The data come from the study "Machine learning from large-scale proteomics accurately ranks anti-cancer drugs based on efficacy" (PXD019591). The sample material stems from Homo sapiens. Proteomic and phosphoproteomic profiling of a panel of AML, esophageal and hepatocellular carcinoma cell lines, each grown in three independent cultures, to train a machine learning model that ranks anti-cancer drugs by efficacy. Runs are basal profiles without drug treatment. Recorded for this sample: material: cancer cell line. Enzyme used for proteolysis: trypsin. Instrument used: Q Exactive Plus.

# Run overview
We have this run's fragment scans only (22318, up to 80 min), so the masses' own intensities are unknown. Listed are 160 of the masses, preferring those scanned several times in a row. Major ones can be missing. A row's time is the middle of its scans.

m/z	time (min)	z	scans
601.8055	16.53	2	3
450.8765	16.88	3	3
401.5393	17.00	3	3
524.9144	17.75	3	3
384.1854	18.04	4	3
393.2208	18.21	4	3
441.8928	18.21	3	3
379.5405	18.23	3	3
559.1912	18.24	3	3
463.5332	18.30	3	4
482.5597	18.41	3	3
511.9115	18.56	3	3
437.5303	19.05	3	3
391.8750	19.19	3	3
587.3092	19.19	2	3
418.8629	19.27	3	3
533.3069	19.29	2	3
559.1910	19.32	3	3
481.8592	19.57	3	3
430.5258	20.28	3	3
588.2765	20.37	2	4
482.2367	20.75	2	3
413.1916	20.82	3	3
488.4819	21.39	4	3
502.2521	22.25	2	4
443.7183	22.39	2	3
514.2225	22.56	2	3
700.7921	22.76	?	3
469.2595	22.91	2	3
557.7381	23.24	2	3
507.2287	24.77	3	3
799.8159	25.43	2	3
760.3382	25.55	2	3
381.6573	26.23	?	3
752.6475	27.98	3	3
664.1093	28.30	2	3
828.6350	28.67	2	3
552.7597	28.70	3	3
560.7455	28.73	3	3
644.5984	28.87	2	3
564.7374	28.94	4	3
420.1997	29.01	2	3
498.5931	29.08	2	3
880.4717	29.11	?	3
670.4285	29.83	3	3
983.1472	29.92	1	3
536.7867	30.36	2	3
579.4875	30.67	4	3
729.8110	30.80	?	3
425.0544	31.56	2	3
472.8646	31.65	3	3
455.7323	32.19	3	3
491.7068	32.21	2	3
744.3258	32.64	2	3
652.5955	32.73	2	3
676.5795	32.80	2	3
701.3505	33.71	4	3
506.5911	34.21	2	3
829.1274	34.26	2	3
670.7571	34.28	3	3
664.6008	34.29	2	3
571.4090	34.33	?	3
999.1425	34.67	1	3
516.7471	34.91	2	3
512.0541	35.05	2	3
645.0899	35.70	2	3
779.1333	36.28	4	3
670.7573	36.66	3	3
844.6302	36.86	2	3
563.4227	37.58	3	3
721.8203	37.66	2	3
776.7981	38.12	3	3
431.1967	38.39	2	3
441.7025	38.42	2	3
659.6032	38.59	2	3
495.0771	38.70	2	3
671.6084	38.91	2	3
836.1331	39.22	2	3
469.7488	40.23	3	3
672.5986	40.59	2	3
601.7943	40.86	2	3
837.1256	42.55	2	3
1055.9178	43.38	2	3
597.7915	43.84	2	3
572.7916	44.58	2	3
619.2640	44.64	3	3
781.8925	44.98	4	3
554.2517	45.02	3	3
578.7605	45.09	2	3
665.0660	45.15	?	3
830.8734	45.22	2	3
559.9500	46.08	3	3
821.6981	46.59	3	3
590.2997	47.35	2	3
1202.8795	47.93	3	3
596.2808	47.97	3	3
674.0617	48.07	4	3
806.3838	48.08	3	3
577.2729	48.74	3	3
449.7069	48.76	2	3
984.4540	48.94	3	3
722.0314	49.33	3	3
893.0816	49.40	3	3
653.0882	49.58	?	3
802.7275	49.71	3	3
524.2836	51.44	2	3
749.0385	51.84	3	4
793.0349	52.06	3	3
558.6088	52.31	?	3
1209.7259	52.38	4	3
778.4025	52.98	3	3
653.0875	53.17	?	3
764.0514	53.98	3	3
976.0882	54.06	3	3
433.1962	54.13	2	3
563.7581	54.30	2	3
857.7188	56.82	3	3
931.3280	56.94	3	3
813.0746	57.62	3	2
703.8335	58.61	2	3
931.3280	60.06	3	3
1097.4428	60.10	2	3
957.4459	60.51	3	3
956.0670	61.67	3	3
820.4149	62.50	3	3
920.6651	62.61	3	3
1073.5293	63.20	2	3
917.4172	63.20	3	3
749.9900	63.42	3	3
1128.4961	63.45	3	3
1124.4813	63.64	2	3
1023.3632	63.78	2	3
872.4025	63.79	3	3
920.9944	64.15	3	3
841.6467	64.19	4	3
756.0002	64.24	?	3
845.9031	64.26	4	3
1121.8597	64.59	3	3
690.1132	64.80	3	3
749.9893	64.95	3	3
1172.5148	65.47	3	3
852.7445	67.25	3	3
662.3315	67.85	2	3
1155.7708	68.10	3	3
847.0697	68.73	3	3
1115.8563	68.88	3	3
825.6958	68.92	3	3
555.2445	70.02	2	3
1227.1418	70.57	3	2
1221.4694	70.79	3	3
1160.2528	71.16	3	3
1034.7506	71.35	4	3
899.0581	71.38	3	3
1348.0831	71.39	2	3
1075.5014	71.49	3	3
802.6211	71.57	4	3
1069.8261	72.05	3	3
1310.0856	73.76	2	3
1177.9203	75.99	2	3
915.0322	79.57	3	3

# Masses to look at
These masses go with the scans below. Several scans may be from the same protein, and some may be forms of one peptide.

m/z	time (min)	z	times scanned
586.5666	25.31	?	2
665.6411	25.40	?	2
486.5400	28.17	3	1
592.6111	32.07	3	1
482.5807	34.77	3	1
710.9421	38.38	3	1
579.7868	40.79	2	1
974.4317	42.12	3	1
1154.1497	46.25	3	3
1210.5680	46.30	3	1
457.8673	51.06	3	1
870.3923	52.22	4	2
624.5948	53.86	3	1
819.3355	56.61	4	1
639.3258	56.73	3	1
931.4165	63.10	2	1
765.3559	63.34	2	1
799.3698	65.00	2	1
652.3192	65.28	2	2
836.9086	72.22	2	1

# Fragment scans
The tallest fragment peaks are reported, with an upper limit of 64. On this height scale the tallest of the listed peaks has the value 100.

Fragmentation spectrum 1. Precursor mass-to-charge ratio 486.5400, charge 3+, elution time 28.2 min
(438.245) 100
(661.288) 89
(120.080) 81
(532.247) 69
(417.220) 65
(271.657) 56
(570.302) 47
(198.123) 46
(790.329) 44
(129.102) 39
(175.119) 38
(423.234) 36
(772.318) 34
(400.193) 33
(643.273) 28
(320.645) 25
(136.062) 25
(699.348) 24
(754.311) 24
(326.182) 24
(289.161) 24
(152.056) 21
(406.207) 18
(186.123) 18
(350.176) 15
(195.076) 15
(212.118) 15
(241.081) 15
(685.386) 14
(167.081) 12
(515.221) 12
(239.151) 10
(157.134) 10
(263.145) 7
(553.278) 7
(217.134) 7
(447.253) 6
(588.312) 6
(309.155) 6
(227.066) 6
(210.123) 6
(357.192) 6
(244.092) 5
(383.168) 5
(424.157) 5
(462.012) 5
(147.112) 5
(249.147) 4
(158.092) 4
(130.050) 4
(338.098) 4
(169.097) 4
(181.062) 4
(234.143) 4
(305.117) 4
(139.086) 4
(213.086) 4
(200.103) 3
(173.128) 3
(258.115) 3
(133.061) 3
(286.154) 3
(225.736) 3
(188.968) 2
Sequence: GKAS[Phospho]PFEEDQNR
Est. probability: 99%
Protein: Pumilio homolog 2 (PUM2, Q8TB72)
Peak annotations: y5 at 661.29; b3-H2O++ at 120.08; y4 at 532.25; y3 at 417.22; b6-H3PO4 at 570.30; y6 at 790.33; y1 at 175.12; b5-H3PO4 at 423.23; y6-H2O at 772.32; y3-NH3 at 400.19; y5-H2O at 643.27; b7-H3PO4 at 699.35; b4-H3PO4 at 326.18; y2 at 289.16; b2 at 186.12; b7-H3PO4++ at 350.18; b5-H3PO4++ at 212.12; y4-NH3 at 515.22; b3-H2O at 239.15; internal DQ at 244.09; b4 at 424.16; y1-NH3 at 158.09; b2-NH3 at 169.10; y4-NH3++ at 258.12

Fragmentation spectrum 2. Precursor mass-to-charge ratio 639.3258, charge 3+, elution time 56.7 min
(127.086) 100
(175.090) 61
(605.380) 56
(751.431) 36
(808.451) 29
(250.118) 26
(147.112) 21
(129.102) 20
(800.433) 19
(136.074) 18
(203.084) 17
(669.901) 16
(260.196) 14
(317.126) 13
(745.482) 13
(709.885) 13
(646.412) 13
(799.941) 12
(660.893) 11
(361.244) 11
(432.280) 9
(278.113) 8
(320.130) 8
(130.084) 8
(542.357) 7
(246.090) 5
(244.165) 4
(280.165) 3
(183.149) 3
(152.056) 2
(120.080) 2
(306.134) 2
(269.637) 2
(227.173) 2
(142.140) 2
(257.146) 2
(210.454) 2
Sequence: AMNYEGS[Phospho]PIKVTLATLK
Est. probability: 99%
Protein: Nucleophosmin (NPM1, P06748)
Peak annotations: a2 at 175.09; y12-H3PO4++ at 605.38; y14-H3PO4++ at 751.43; y15-H3PO4++ at 808.45; internal NY-CO at 250.12; y1 at 147.11; y1-H2O at 129.10; imm. Y at 136.07; b2 at 203.08; y13-H3PO4++ at 669.90; y2 at 260.20; b3 at 317.13; y7 at 745.48; y13-H2O++ at 709.89; y6 at 646.41; y3 at 361.24; y4 at 432.28; internal NY at 278.11; y1-NH3 at 130.08; y10++ at 542.36; internal MN at 246.09

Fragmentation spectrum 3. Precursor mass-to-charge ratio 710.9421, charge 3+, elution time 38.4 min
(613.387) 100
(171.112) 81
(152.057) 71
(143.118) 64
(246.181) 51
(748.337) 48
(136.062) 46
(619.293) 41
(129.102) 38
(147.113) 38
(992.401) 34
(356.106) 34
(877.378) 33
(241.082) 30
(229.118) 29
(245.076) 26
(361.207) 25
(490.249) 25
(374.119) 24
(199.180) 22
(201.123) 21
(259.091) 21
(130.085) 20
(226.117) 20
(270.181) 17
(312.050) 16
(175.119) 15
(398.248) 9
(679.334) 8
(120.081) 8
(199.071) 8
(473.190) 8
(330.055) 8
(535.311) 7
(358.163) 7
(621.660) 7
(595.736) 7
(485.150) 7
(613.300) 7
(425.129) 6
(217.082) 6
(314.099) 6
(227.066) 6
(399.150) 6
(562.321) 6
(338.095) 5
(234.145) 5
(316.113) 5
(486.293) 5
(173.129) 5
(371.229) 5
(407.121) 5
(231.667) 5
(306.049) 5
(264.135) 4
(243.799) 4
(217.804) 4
Sequence: VAVEEDAES[Phospho]EDEEEEDVK
Est. probability: 99%
Protein: Nucleophosmin (NPM1, P06748)
Peak annotations: b2 at 171.11; a2 at 143.12; y2 at 246.18; y6 at 748.34; y5 at 619.29; y1-H2O at 129.10; y1 at 147.11; y8 at 992.40; internal EED-H2O at 356.11; y7 at 877.38; internal EE-H2O at 241.08; internal VE at 229.12; internal ED at 245.08; y3 at 361.21; y4 at 490.25; internal EED at 374.12; internal VE-CO at 201.12; internal EE at 259.09; y1-NH3 at 130.09; b3 at 270.18; internal VEED at 473.19; internal VEE at 358.16; y10-H3PO4++ at 595.74; internal ED-CO at 217.08; internal ED-H2O at 227.07; internal EDA at 316.11

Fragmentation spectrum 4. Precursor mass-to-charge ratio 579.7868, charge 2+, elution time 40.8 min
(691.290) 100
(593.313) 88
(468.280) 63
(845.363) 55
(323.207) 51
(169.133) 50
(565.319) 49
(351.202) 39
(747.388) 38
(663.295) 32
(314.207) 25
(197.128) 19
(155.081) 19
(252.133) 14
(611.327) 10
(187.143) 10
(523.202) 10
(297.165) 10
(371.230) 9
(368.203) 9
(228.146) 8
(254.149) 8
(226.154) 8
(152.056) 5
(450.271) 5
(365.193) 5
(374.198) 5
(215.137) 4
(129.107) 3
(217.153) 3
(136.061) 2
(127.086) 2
Sequence: RAS[Phospho]AGPAPGPVV
Est. probability: 99%
Protein: TBC1 domain family member 10B (TBC1D10B, Q4KMP7)
Peak annotations: b7 at 691.29; b7-H3PO4 at 593.31; y5 at 468.28; b9 at 845.36; internal PV-CO at 169.13; internal PGPV at 351.20; b9-H3PO4 at 747.39; a7 at 663.30; y3 at 314.21; internal PV at 197.13; internal GP at 155.08; internal PGP at 252.13; b5 at 523.20; b3-H3PO4 at 297.17; y4 at 371.23; b4-H3PO4 at 368.20; b2 at 228.15; internal GPV at 254.15; b9-H3PO4++ at 374.20; y2 at 217.15; internal GP-CO at 127.09

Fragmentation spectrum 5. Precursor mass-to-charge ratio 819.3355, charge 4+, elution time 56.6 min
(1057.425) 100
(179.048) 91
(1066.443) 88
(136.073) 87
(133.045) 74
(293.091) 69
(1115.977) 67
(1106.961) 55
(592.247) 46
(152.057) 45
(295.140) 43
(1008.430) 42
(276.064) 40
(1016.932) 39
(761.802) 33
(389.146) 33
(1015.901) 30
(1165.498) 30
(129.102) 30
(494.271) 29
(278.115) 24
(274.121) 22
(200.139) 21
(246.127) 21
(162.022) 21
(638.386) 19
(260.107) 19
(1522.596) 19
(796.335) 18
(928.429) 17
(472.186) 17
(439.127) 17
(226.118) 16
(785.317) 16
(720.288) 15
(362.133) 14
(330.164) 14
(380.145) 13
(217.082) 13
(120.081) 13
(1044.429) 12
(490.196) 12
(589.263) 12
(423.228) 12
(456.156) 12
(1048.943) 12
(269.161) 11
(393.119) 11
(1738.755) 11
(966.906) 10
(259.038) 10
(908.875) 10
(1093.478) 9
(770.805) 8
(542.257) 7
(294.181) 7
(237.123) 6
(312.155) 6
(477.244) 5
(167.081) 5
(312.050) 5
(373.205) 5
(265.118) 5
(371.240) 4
Sequence: AKS[Phospho]PQPPVEEEDEHFDDTVVC[Carbamidomethyl]LDTYNC[Carbamidomethyl]
Est. probability: 90%
Protein: Heterogeneous nuclear ribonucleoprotein U (HNRNPU, Q00839)
Peak annotations: b18-H2O++ at 1057.43; y1 at 179.05; b18++ at 1066.44; imm. Y at 136.07; y2 at 293.09; b19++ at 1115.98; b19-H2O++ at 1106.96; b5 at 592.25; y2-NH3 at 276.06; internal C[Carbamidomethyl]LD at 389.15; b17++ at 1015.90; b20++ at 1165.50; b5-H3PO4 at 494.27; internal YN at 278.12; internal C[Carbamidomethyl]L at 274.12; b2 at 200.14; internal C[Carbamidomethyl]L-CO at 246.13; internal VC[Carbamidomethyl] at 260.11; y3-NH3 at 439.13; internal PQ at 226.12; y6 at 785.32; internal DTY-H2O at 362.13; internal LDT at 330.16; internal DTY at 380.15; internal DT at 217.08; imm. F at 120.08; y8 at 1044.43; internal C[Carbamidomethyl]LDT at 490.20; internal PPVE at 423.23; y3 at 456.16; b3-H3PO4 at 269.16; internal S[Phospho]PQ at 393.12; b17-H3PO4++ at 966.91; internal PPV at 294.18; internal TY-CO at 237.12; internal LDT-H2O at 312.16; internal TY at 265.12

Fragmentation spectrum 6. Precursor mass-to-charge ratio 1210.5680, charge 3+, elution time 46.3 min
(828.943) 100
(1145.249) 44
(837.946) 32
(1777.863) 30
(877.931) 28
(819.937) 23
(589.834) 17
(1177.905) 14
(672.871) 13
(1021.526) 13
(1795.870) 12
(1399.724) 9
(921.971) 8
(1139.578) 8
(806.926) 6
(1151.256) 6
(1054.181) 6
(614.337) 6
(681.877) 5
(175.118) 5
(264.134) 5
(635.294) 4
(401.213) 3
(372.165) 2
Sequence: WGQPPS[Phospho]PTPVPRPPDADPNTPS[Phospho]PKPLEGRPER
Est. probability: 45%
Other candidates: WGQPPSPT[Phospho]PVPRPPDADPNTPS[Phospho]PKPLEGRPER, probability 20%; WGQPPS[Phospho]PTPVPRPPDADPNT[Phospho]PSPKPLEGRPER, probability 15%; WGQPPSPT[Phospho]PVPRPPDADPNT[Phospho]PSPKPLEGRPER, probability 5%
Protein: Chromodomain-helicase-DNA-binding protein 4 (CHD4, Q14839)
Peak annotations, assuming the first: y15-H3PO4++ at 828.94; b17-H3PO4 at 1777.86; y15++ at 877.93; y10++ at 589.83; p-H3PO4+++ at 1177.91; y12-H3PO4++ at 672.87; y17-H3PO4++ at 921.97; y5 at 614.34; y1 at 175.12; b6-H3PO4 at 635.29; y3 at 401.21; b3 at 372.17

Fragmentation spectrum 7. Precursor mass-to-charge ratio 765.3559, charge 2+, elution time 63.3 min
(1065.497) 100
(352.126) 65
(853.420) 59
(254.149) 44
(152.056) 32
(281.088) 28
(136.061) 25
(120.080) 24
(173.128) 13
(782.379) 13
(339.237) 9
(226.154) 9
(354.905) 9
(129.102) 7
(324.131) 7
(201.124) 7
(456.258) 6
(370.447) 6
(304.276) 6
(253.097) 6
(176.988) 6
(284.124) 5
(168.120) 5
Sequence: S[Phospho]LAIPDAPAFYER
Est. probability: 90%
Protein: Endosome-associated-trafficking regulator 1 (ENTR1, Q96C92)
Peak annotations: y9 at 1065.50; b3 at 352.13; y7 at 853.42; b3-H3PO4 at 254.15; b2 at 281.09; imm. F at 120.08; y6 at 782.38; a3 at 324.13; a2 at 253.10; internal PDA at 284.12

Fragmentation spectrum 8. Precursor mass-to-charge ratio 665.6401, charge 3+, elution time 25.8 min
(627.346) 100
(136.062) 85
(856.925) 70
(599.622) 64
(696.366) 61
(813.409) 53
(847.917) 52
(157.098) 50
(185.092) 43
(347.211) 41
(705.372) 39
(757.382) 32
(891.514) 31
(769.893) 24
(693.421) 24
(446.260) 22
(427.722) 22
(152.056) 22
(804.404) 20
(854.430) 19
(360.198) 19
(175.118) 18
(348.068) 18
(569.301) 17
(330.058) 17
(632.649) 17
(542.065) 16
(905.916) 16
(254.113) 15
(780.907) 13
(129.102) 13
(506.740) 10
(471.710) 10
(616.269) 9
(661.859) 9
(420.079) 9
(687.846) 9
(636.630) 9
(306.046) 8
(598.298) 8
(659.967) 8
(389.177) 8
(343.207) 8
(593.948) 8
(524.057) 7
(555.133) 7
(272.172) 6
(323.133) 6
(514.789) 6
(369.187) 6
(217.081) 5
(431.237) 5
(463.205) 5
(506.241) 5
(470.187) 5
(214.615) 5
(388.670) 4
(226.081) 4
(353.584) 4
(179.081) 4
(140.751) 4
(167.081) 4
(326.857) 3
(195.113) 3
Sequence: SPSSESS[Phospho]PQHPTPPARPR
Est. probability: 98%
Protein: Dual specificity mitogen-activated protein kinase kinase 7 (MAP2K7, O14733)
Peak annotations: y11++ at 627.35; y16-H3PO4++ at 856.93; y15-H3PO4++ at 813.41; a2 at 157.10; b2 at 185.09; y6++ at 347.21; y13-H3PO4++ at 705.37; y8 at 891.51; y14-H3PO4++ at 769.89; y6 at 693.42; y8++ at 446.26; y1 at 175.12; y16++ at 905.92; b3-H2O at 254.11; y12-H3PO4++ at 661.86; y17+++ at 636.63; p-NH3+++ at 659.97; y2 at 272.17; y9++ at 514.79; internal SE at 217.08; b5-H2O at 470.19; b2-H2O at 167.08; internal PP at 195.11

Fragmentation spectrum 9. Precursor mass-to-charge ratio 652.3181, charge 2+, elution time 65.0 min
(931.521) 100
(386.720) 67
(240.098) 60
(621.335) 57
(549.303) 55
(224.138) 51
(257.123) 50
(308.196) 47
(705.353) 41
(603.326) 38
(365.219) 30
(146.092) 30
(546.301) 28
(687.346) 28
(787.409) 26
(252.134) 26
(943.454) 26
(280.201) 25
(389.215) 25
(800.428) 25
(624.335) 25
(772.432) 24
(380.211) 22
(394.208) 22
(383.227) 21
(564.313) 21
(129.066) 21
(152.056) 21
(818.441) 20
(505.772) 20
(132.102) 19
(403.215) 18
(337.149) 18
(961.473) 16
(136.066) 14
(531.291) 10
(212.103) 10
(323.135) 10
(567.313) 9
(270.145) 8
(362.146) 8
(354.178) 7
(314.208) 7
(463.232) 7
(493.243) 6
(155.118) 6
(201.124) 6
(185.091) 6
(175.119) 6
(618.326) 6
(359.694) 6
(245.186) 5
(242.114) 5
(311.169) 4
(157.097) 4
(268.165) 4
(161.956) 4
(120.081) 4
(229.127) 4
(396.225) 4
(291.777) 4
Sequence: QQPPLGPSSS[Phospho]LL
Est. probability: 45%
Other candidates: QQPPLGPSS[Phospho]SLL, probability 40%; QQPPLGPS[Phospho]SSLL, probability 10%
Protein: TBC1 domain family member 10B (TBC1D10B, Q4KMP7)
Peak annotations, assuming the first: b2-NH3 at 240.10; b6 at 621.34; internal PPLGPS at 549.30; b2 at 257.12; internal PPL at 308.20; p-H3PO4++ at 603.33; internal PPLG at 365.22; b5-H2O at 546.30; b8-H2O at 787.41; b5 at 564.31; y1 at 132.10; b3-NH3 at 337.15; b10-H3PO4 at 961.47; b3 at 354.18; y3-H3PO4 at 314.21; y2 at 245.19; internal GPS at 242.11; internal PLG at 268.17; a2 at 229.13

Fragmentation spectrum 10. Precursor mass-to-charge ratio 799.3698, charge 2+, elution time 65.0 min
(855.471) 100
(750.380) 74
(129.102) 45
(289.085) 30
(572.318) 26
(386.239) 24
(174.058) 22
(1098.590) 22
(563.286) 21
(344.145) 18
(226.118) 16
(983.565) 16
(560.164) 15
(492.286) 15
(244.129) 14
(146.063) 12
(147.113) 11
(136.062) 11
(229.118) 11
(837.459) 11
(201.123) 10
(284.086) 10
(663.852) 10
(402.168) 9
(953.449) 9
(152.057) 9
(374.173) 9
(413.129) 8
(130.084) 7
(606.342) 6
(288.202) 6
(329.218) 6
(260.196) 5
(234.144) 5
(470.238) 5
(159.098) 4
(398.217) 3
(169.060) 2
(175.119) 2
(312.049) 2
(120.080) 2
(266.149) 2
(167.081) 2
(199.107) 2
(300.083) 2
Sequence: [Acetyl]-MDLDKPSVWGS[Phospho]LK
Est. probability: 99%
Protein: Multiple C2 and transmembrane domain-containing protein 2 (MCTP2, Q6DN12)
Peak annotations: y8-H3PO4 at 855.47; p-H3PO4++ at 750.38; y1-H2O at 129.10; b2 at 289.09; y5-H3PO4 at 572.32; y4-H3PO4 at 386.24; b1 at 174.06; y10-H3PO4 at 1098.59; internal DLD at 344.15; y9-H3PO4 at 983.57; y9-H3PO4++ at 492.29; internal DK at 244.13; a1 at 146.06; y1 at 147.11; internal DL at 229.12; internal DL-CO at 201.12; y12-H3PO4++ at 663.85; b3 at 402.17; y8 at 953.45; a3 at 374.17; y1-NH3 at 130.08; y11-H3PO4++ at 606.34; y3-H3PO4 at 329.22; y2 at 260.20; internal PSVW at 470.24

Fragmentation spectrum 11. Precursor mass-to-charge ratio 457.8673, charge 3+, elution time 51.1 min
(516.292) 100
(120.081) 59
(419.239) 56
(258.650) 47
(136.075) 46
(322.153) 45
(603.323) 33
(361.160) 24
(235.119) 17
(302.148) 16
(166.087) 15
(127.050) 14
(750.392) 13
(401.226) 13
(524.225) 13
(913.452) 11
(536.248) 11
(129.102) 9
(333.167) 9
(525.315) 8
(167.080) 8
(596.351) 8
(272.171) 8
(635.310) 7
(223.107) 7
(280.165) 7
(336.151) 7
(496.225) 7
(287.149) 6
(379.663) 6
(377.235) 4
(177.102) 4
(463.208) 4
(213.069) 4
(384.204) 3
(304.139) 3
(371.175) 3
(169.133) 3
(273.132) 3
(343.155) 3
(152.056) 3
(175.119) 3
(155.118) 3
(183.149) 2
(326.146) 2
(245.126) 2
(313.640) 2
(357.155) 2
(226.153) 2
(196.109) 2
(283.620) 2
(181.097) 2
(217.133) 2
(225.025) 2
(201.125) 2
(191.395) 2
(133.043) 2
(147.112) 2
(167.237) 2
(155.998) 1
Sequence: GS[Phospho]PHYFSPFRP
Est. probability: 99%
Protein: Serine/arginine-rich splicing factor 9 (SRSF9, Q13242)
Peak annotations: y4 at 516.29; imm. F at 120.08; y3 at 419.24; y4++ at 258.65; imm. Y at 136.08; y5 at 603.32; b4-H3PO4 at 361.16; internal PH at 235.12; b2-H3PO4 at 127.05; y6 at 750.39; y3-H2O at 401.23; b5-H3PO4 at 524.23; y7 at 913.45; y2 at 272.17; b6-H3PO4++ at 336.15; b7-H3PO4++ at 379.66; internal PF at 245.13; internal PF-CO at 217.13; b2 at 225.03

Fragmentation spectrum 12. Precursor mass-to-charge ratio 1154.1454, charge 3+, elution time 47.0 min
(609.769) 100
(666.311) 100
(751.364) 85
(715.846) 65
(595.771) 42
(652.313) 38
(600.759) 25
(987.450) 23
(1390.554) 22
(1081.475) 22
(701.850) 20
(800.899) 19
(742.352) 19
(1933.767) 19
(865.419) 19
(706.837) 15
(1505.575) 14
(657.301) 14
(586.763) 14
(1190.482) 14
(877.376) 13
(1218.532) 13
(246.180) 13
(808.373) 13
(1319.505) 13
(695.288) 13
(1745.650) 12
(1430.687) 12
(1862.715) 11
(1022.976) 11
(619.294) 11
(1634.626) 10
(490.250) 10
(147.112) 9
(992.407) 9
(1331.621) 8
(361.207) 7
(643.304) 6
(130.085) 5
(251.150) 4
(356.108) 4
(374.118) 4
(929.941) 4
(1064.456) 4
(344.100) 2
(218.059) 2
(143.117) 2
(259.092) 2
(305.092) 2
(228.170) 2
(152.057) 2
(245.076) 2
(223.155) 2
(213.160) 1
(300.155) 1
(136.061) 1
Relative to scan 3, the neutral mass is about 1329.61 Da heavier. The peaks in common include that scan's y1, y2, y3, y4, y5, y7 and y8.
Sequence: C[Carbamidomethyl]GSGPVHISGQHLVAVEEDAES[Phospho]EDEEEEDVK
Est. probability: 99%
Protein: Nucleophosmin (NPM1, P06748)
Peak annotations: b12-NH3++ at 600.76; y12-H3PO4 at 1390.55; b15-NH3++ at 742.35; y17-H3PO4 at 1933.77; b14-NH3++ at 706.84; y13-H3PO4 at 1505.58; b13-NH3++ at 657.30; y7 at 877.38; y2 at 246.18; b8 at 808.37; y11-H3PO4 at 1319.51; b7 at 695.29; y16-H3PO4 at 1862.72; y5 at 619.29; y14-H3PO4 at 1634.63; y4 at 490.25; y1 at 147.11; y8 at 992.41; y3 at 361.21; y1-NH3 at 130.09; internal EED-H2O at 356.11; internal EED at 374.12; b4-H2O at 344.10; b2 at 218.06; b3 at 305.09; y2-H2O at 228.17; internal AVE at 300.16

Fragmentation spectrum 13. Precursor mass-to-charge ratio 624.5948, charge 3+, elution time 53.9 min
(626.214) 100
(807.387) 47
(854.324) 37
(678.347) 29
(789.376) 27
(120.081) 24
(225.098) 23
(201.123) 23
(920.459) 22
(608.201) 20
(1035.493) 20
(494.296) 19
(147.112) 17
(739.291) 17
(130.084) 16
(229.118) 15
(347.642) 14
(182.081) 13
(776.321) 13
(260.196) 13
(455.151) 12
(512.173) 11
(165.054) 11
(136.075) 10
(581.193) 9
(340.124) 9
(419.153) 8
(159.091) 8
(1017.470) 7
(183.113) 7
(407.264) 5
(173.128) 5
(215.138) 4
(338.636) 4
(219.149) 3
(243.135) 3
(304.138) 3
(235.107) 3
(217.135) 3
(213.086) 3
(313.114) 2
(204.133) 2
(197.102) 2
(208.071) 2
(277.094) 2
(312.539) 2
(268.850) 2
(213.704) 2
Sequence: SHDDGNIDLES[Phospho]DSFLK
Est. probability: 95%
Protein: Protein SON (SON, P18583)
Peak annotations: b6 at 626.21; y7-H3PO4 at 807.39; b8 at 854.32; y6-H3PO4 at 678.35; imm. F at 120.08; b2 at 225.10; internal ID-CO at 201.12; b6-H2O at 608.20; y9-H3PO4 at 1035.49; y4 at 494.30; y1 at 147.11; y1-NH3 at 130.08; internal ID at 229.12; y6 at 776.32; y2 at 260.20; b4 at 455.15; b5 at 512.17; b3 at 340.12; b8-NH3++ at 419.15; y3 at 407.26; internal LE-CO at 215.14; internal LE at 243.14; internal SF at 235.11; y3++ at 204.13; a2 at 197.10

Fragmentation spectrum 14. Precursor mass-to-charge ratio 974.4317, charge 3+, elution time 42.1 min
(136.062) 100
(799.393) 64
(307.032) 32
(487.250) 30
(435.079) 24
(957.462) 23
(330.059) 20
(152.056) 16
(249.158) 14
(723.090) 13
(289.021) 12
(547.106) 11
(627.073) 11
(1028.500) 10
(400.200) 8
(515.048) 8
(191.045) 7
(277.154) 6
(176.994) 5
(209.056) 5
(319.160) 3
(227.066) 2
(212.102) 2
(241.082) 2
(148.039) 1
Sequence: YISNTFS[Phospho]PSKAEGDSAGTAGTPGGTPAGDK
Est. probability: 30%
Other candidates: YISNTFSPSKAEGDS[Phospho]AGTAGTPGGTPAGDK, probability 10%; YISNTFSPS[Phospho]KAEGDSAGTAGTPGGTPAGDK, probability 5%; YIS[Phospho]NTFSPSKAEGDSAGTAGTPGGTPAGDK, probability 5%; none of these, probability 50%
Protein: SWI/SNF-related matrix-associated actin-dependent regulator of chromatin subfamily D member 2 (SMARCD2, Q92925), if the peptide is right
Peak annotations, assuming the first: y9 at 799.39; y5 at 487.25; y11 at 957.46; a2 at 249.16; y12 at 1028.50; y9++ at 400.20; b2 at 277.15; y3 at 319.16; internal PGG at 212.10

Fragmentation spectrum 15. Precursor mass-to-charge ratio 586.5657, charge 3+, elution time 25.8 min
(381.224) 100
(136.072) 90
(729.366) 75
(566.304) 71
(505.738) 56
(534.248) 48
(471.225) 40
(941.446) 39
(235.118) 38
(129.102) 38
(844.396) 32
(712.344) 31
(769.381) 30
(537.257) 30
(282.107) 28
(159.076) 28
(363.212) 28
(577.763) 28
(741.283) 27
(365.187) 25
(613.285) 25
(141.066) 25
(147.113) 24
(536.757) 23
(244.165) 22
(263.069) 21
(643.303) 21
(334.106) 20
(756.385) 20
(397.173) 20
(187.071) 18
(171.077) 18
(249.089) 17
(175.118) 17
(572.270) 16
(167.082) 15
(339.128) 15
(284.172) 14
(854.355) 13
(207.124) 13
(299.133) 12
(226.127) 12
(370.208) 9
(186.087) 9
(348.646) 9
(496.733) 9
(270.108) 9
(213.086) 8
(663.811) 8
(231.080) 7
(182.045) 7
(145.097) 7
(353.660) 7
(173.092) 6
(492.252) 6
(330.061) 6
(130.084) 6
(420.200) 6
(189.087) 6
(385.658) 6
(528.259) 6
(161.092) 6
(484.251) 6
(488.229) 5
Sequence: ADM[Oxidation]TASGS[Phospho]PDYGQPHK
Est. probability: 98%
Protein: Friend leukemia integration 1 transcription factor (FLI1, Q01543)
Peak annotations: y3 at 381.22; y6 at 729.37; y5 at 566.30; y9-H3PO4++ at 505.74; y10-H3PO4++ at 534.25; y8++ at 471.23; y8 at 941.45; internal PH at 235.12; y1-H2O at 129.10; y7 at 844.40; y6-NH3 at 712.34; a2 at 159.08; y3-H2O at 363.21; y11-H3PO4++ at 577.76; y6++ at 365.19; y12-H3PO4++ at 613.29; y1 at 147.11; internal DM[Oxidation] at 263.07; b3 at 334.11; b2 at 187.07; internal M[Oxidation]T at 249.09; y2 at 284.17; internal PH-CO at 207.12; internal GQ at 186.09; b3-CH4SO at 270.11; internal PD at 213.09; y13-H3PO4++ at 663.81; internal M[Oxidation]T-H2O at 231.08; internal TA-CO at 145.10; internal TA at 173.09; y4-NH3 at 492.25; internal GQPH at 420.20

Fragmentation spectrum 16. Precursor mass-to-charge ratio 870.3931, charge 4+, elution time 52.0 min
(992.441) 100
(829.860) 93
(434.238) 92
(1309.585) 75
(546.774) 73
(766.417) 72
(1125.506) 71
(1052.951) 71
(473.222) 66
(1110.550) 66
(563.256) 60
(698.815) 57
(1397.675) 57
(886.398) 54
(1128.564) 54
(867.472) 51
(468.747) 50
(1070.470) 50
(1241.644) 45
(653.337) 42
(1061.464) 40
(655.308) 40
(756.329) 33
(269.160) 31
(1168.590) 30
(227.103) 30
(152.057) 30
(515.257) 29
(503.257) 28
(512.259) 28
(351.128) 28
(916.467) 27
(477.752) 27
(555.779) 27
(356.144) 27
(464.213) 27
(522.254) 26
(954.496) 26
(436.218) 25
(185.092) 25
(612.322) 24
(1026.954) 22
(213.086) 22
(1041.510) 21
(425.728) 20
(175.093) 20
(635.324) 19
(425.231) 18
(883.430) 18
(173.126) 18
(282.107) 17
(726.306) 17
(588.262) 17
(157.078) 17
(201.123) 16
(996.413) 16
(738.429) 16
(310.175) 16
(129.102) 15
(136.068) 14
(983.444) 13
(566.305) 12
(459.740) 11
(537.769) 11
Sequence: RPPSQSLTSSSLSS[Phospho]PDIFDSPSPEEDKEEHI
Est. probability: 98%
Protein: SH3 domain-containing kinase-binding protein 1 (SH3KBP1, Q96B97)
Peak annotations: y17++ at 992.44; y14++ at 829.86; b8++ at 434.24; y11 at 1309.59; b7 at 766.42; y9 at 1125.51; b11-H2O at 1110.55; y9++ at 563.26; y12++ at 698.82; y15++ at 886.40; b11 at 1128.56; b8 at 867.47; b9-H2O++ at 468.75; y19-H3PO4++ at 1070.47; b12 at 1241.64; b6 at 653.34; y11++ at 655.31; y13++ at 756.33; y2 at 269.16; internal PE at 227.10; b10-H2O++ at 512.26; b9++ at 477.75; b11-H2O++ at 555.78; internal PEE at 356.14; b9 at 954.50; internal PS at 185.09; b12-H2O++ at 612.32; y18-H3PO4++ at 1026.95; internal PD at 213.09; b8-NH3++ at 425.73; b6-H2O at 635.32; b8-H2O++ at 425.23; internal PDIFD at 588.26; internal SL at 201.12; a7 at 738.43; y17-H2O++ at 983.44; b5 at 566.31

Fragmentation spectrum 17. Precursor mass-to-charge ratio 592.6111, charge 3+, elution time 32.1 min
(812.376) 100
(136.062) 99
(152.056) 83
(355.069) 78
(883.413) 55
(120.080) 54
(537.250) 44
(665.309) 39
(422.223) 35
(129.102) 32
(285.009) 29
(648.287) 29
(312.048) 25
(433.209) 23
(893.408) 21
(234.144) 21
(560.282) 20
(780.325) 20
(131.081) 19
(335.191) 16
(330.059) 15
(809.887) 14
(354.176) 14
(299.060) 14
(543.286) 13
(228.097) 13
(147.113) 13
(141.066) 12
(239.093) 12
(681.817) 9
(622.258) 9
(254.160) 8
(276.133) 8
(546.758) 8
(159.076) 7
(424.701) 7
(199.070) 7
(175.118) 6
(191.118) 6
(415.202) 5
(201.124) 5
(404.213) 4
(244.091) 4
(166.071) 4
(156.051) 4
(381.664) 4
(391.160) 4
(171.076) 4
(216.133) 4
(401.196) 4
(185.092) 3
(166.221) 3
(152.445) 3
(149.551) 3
Sequence: GTSPAHDNIAFQDSTSK
Est. probability: 99%
Protein: Inositol 1,4,5-triphosphate receptor associated 2 (IRAG2, Q12912)
Peak annotations: y7 at 812.38; y8 at 883.41; imm. F at 120.08; y5 at 537.25; y6 at 665.31; y4 at 422.22; y1-H2O at 129.10; y6-NH3 at 648.29; y8-H2O++ at 433.21; b9 at 893.41; y2 at 234.14; b8 at 780.33; a2 at 131.08; y3 at 335.19; b3-H2O at 228.10; y1 at 147.11; b2-H2O at 141.07; y12++ at 681.82; b6++ at 276.13; b2 at 159.08; y4-H2O at 404.21; internal QD at 244.09; b8-H2O++ at 381.66; internal FQD at 391.16; y2-H2O at 216.13; internal SP at 185.09

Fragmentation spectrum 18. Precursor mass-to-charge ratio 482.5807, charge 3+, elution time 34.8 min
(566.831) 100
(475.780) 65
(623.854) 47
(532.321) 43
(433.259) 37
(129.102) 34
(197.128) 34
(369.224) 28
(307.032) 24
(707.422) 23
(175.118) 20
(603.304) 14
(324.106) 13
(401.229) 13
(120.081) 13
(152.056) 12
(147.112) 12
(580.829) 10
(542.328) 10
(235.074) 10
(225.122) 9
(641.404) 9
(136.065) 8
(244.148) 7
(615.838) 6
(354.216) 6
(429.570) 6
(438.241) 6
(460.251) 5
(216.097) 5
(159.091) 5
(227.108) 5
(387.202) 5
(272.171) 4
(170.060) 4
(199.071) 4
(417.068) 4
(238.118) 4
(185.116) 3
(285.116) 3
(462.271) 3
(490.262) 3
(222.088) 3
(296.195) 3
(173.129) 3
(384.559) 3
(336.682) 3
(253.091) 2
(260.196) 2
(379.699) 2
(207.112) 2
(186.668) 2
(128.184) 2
Sequence: TNS[Phospho]LSRPGALPPR
Est. probability: 99%
Protein: SH3 domain-containing kinase-binding protein 1 (SH3KBP1, Q96B97)
Peak annotations: y11-H3PO4++ at 566.83; y9++ at 475.78; y12-H3PO4++ at 623.85; y10++ at 532.32; y3 at 369.22; y7 at 707.42; y1 at 175.12; y7++ at 354.22; b2 at 216.10; y2 at 272.17; b2-NH3 at 199.07; y3++ at 185.12; b3-H3PO4 at 285.12; b10-H3PO4++ at 490.26

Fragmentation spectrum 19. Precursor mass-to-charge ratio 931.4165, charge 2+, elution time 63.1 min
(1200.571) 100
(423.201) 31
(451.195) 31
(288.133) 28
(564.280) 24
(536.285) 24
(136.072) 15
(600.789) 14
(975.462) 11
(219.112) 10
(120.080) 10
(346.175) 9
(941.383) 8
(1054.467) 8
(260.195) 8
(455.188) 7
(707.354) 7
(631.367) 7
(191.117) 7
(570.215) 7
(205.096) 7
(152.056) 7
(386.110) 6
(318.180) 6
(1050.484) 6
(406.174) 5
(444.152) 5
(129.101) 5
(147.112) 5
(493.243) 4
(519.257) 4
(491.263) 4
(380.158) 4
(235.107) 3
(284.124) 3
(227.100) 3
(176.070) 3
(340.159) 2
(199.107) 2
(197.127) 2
Sequence: AFS[Phospho]YLPQNDDELELK
Est. probability: 99%
Protein: SH3 domain-containing kinase-binding protein 1 (SH3KBP1, Q96B97)
Peak annotations: y10 at 1200.57; b4-H3PO4 at 451.20; b3-H3PO4 at 288.13; b5-H3PO4 at 564.28; y10++ at 600.79; y8 at 975.46; b2 at 219.11; imm. F at 120.08; y2 at 260.20; internal PQND at 455.19; y5 at 631.37; a2 at 191.12; internal PQNDD at 570.22; b3 at 386.11; internal S[Phospho]YL at 444.15; y1-H2O at 129.10; y1 at 147.11; internal PQN at 340.16

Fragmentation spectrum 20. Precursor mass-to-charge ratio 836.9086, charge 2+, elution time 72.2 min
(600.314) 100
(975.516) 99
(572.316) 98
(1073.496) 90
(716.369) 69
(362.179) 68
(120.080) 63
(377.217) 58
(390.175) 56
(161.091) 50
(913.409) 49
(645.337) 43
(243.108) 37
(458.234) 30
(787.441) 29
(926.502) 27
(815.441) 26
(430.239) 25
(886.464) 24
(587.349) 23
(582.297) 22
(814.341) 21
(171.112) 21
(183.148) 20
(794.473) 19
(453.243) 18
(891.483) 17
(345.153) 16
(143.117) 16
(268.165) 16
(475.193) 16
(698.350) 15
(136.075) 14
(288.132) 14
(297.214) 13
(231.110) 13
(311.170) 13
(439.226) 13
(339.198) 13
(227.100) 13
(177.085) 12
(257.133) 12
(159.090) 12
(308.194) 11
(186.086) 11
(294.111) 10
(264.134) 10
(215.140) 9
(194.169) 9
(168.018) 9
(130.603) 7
Sequence: GAGGFPLPPLS[Phospho]PGGGAVAA
Est. probability: 80%
Other candidates: none of these, probability 20%
Protein: SWI/SNF-related matrix-associated actin-dependent regulator of chromatin subfamily D member 2 (SMARCD2, Q92925), if the peptide is right
Peak annotations: b7 at 600.31; y12-H3PO4 at 975.52; a7 at 572.32; y12 at 1073.50; a5 at 362.18; imm. F at 120.08; b5 at 390.18; y2 at 161.09; b4 at 243.11; b7-H2O at 582.30; internal PPLS[Phospho] at 475.19; internal PGGGAV at 439.23; internal PLP at 308.19; b3 at 186.09

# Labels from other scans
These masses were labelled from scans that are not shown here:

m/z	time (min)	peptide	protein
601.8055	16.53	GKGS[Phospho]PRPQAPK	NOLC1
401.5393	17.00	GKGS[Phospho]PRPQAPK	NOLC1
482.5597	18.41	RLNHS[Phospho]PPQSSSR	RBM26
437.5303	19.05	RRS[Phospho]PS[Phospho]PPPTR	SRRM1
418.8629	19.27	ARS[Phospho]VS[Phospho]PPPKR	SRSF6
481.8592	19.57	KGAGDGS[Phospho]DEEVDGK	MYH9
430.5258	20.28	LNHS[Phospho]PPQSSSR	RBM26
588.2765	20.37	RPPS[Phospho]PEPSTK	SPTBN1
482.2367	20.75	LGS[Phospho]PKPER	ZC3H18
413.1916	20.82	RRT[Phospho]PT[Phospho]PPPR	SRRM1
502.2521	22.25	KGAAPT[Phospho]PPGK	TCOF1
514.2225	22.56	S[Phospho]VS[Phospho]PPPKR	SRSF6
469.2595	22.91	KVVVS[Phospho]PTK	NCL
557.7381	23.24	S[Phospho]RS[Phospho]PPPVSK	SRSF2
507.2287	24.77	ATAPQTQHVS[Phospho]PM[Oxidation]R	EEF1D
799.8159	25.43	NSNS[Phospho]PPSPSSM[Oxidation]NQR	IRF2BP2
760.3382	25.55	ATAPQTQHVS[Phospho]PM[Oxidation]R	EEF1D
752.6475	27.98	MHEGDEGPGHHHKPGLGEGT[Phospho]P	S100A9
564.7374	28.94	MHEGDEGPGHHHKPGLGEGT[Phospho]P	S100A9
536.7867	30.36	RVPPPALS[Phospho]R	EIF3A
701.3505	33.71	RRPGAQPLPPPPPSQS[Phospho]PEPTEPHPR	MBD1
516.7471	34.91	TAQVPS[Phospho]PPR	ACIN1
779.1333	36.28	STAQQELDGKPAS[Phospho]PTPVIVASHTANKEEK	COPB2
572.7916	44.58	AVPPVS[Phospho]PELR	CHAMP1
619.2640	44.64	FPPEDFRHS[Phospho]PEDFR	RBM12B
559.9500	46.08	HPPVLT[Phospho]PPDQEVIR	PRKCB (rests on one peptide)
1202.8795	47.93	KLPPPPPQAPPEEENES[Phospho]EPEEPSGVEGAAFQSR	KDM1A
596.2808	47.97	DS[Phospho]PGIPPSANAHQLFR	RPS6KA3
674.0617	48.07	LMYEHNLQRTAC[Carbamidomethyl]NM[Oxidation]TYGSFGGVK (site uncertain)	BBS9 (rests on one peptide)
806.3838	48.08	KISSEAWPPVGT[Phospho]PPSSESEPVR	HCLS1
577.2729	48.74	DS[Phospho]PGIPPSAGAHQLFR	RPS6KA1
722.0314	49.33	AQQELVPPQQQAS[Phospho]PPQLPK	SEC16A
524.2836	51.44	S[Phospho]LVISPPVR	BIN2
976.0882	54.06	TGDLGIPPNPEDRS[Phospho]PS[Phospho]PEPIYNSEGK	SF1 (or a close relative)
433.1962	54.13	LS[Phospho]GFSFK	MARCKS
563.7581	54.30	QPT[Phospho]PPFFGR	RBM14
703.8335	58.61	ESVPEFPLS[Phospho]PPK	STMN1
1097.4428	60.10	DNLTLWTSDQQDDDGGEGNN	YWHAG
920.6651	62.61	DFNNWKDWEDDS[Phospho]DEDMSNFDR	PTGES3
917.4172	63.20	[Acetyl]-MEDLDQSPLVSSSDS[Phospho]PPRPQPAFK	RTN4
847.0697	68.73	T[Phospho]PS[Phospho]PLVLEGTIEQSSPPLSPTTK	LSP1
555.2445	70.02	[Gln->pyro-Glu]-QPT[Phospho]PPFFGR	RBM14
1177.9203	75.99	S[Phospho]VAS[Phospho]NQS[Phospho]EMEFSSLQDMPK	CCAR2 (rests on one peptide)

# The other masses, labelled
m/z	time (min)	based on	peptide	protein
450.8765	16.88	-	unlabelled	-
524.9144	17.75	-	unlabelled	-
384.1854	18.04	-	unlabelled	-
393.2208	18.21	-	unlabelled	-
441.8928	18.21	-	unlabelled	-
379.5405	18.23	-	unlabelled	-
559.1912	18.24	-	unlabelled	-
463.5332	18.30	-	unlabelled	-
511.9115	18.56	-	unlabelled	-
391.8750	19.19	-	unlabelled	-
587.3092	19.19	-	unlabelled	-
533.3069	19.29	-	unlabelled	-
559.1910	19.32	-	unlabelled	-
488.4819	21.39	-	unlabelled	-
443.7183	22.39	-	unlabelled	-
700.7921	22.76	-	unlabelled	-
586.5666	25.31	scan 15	ADM[Oxidation]TASGS[Phospho]PDYGQPHK	FLI1
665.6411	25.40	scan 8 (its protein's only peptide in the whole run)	SPSSESS[Phospho]PQHPTPPARPR	MAP2K7 (rests on one peptide)
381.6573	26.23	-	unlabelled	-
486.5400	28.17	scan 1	GKAS[Phospho]PFEEDQNR	PUM2
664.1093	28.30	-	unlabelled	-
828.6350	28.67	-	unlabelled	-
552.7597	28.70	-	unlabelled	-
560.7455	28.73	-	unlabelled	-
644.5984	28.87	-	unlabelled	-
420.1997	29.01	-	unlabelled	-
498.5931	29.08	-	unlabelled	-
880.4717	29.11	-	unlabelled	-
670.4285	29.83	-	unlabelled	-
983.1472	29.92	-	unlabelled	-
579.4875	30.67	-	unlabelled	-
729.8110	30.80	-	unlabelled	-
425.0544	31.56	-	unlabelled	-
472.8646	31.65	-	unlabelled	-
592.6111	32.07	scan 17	GTSPAHDNIAFQDSTSK	IRAG2
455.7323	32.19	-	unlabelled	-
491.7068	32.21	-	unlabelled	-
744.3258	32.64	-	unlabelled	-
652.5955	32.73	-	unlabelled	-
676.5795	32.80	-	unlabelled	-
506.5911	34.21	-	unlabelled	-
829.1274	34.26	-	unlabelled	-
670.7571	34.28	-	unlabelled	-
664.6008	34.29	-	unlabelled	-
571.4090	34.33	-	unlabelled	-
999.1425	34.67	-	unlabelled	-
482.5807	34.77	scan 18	TNS[Phospho]LSRPGALPPR	SH3KBP1
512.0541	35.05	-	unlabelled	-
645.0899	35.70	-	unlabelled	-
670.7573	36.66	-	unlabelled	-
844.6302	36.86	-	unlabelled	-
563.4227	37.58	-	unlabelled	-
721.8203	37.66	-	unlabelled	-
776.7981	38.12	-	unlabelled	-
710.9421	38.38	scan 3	VAVEEDAES[Phospho]EDEEEEDVK	NPM1
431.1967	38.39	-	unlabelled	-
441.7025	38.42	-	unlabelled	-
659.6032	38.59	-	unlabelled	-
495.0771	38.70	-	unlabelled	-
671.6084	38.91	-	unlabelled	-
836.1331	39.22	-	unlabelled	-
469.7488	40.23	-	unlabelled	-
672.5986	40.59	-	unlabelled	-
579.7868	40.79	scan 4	RAS[Phospho]AGPAPGPVV	TBC1D10B
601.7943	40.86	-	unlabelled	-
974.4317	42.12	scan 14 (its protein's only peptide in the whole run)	YISNTFS[Phospho]PSKAEGDSAGTAGTPGGTPAGDK (only a guess)	SMARCD2, if the peptide is right (rests on one peptide)
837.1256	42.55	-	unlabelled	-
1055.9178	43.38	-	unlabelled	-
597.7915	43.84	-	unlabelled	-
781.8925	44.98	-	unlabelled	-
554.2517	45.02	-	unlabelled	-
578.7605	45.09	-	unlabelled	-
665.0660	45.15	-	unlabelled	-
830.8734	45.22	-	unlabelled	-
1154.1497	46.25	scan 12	C[Carbamidomethyl]GSGPVHISGQHLVAVEEDAES[Phospho]EDEEEEDVK	NPM1
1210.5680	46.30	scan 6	WGQPPS[Phospho]PTPVPRPPDADPNTPS[Phospho]PKPLEGRPER (site uncertain)	CHD4
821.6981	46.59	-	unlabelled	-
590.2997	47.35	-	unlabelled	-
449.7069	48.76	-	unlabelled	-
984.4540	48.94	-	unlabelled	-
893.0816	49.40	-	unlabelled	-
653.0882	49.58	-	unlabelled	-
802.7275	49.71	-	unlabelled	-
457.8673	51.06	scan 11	GS[Phospho]PHYFSPFRP	SRSF9
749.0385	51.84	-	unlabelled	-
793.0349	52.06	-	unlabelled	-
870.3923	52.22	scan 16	RPPSQSLTSSSLSS[Phospho]PDIFDSPSPEEDKEEHI	SH3KBP1
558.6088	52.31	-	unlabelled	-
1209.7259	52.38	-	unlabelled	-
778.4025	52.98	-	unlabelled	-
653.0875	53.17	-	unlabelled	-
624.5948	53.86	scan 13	SHDDGNIDLES[Phospho]DSFLK	SON
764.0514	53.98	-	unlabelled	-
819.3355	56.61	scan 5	AKS[Phospho]PQPPVEEEDEHFDDTVVC[Carbamidomethyl]LDTYNC[Carbamidomethyl]	HNRNPU
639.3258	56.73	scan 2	AMNYEGS[Phospho]PIKVTLATLK	NPM1
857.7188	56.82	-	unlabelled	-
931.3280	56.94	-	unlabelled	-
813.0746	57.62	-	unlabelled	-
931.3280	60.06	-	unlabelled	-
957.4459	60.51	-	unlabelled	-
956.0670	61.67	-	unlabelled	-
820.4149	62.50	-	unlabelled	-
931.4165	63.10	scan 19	AFS[Phospho]YLPQNDDELELK	SH3KBP1
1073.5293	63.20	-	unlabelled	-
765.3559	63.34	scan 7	S[Phospho]LAIPDAPAFYER	ENTR1
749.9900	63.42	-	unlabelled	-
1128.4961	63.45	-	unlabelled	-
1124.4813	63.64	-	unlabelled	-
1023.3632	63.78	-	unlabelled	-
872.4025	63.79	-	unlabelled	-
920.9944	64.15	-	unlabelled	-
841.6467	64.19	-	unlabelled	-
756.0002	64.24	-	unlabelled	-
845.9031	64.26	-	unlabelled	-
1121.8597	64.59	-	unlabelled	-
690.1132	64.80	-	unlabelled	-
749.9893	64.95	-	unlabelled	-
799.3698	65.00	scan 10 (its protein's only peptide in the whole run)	[Acetyl]-MDLDKPSVWGS[Phospho]LK	MCTP2 (rests on one peptide)
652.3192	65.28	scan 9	QQPPLGPSSS[Phospho]LL (site uncertain)	TBC1D10B
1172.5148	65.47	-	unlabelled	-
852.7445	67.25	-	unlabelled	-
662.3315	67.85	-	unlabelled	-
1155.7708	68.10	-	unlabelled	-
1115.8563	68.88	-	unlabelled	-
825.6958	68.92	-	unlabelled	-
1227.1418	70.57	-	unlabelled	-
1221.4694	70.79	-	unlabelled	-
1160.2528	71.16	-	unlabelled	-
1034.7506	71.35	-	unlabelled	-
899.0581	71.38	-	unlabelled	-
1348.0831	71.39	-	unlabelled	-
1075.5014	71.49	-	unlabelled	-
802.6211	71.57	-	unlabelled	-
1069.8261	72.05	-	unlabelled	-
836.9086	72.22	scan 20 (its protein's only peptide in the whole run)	GAGGFPLPPLS[Phospho]PGGGAVAA (uncertain)	SMARCD2, if the peptide is right (rests on one peptide)
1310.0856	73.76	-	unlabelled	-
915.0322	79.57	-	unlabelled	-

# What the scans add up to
- Scans 2, 3 and 12: 3 peptides of Nucleophosmin (NPM1, P06748). These scans cover residues 64-80 and 104-134 of its 294 residues.
- Scans 4 and 9: 2 peptides of TBC1 domain family member 10B (TBC1D10B, Q4KMP7). These scans cover residues 649-660 and 685-696 of its 808 residues.
- Scans 16, 18 and 19: 3 peptides of SH3 domain-containing kinase-binding protein 1 (SH3KBP1, Q96B97). These scans cover residues 106-120, 408-420 and 490-520 of its 665 residues.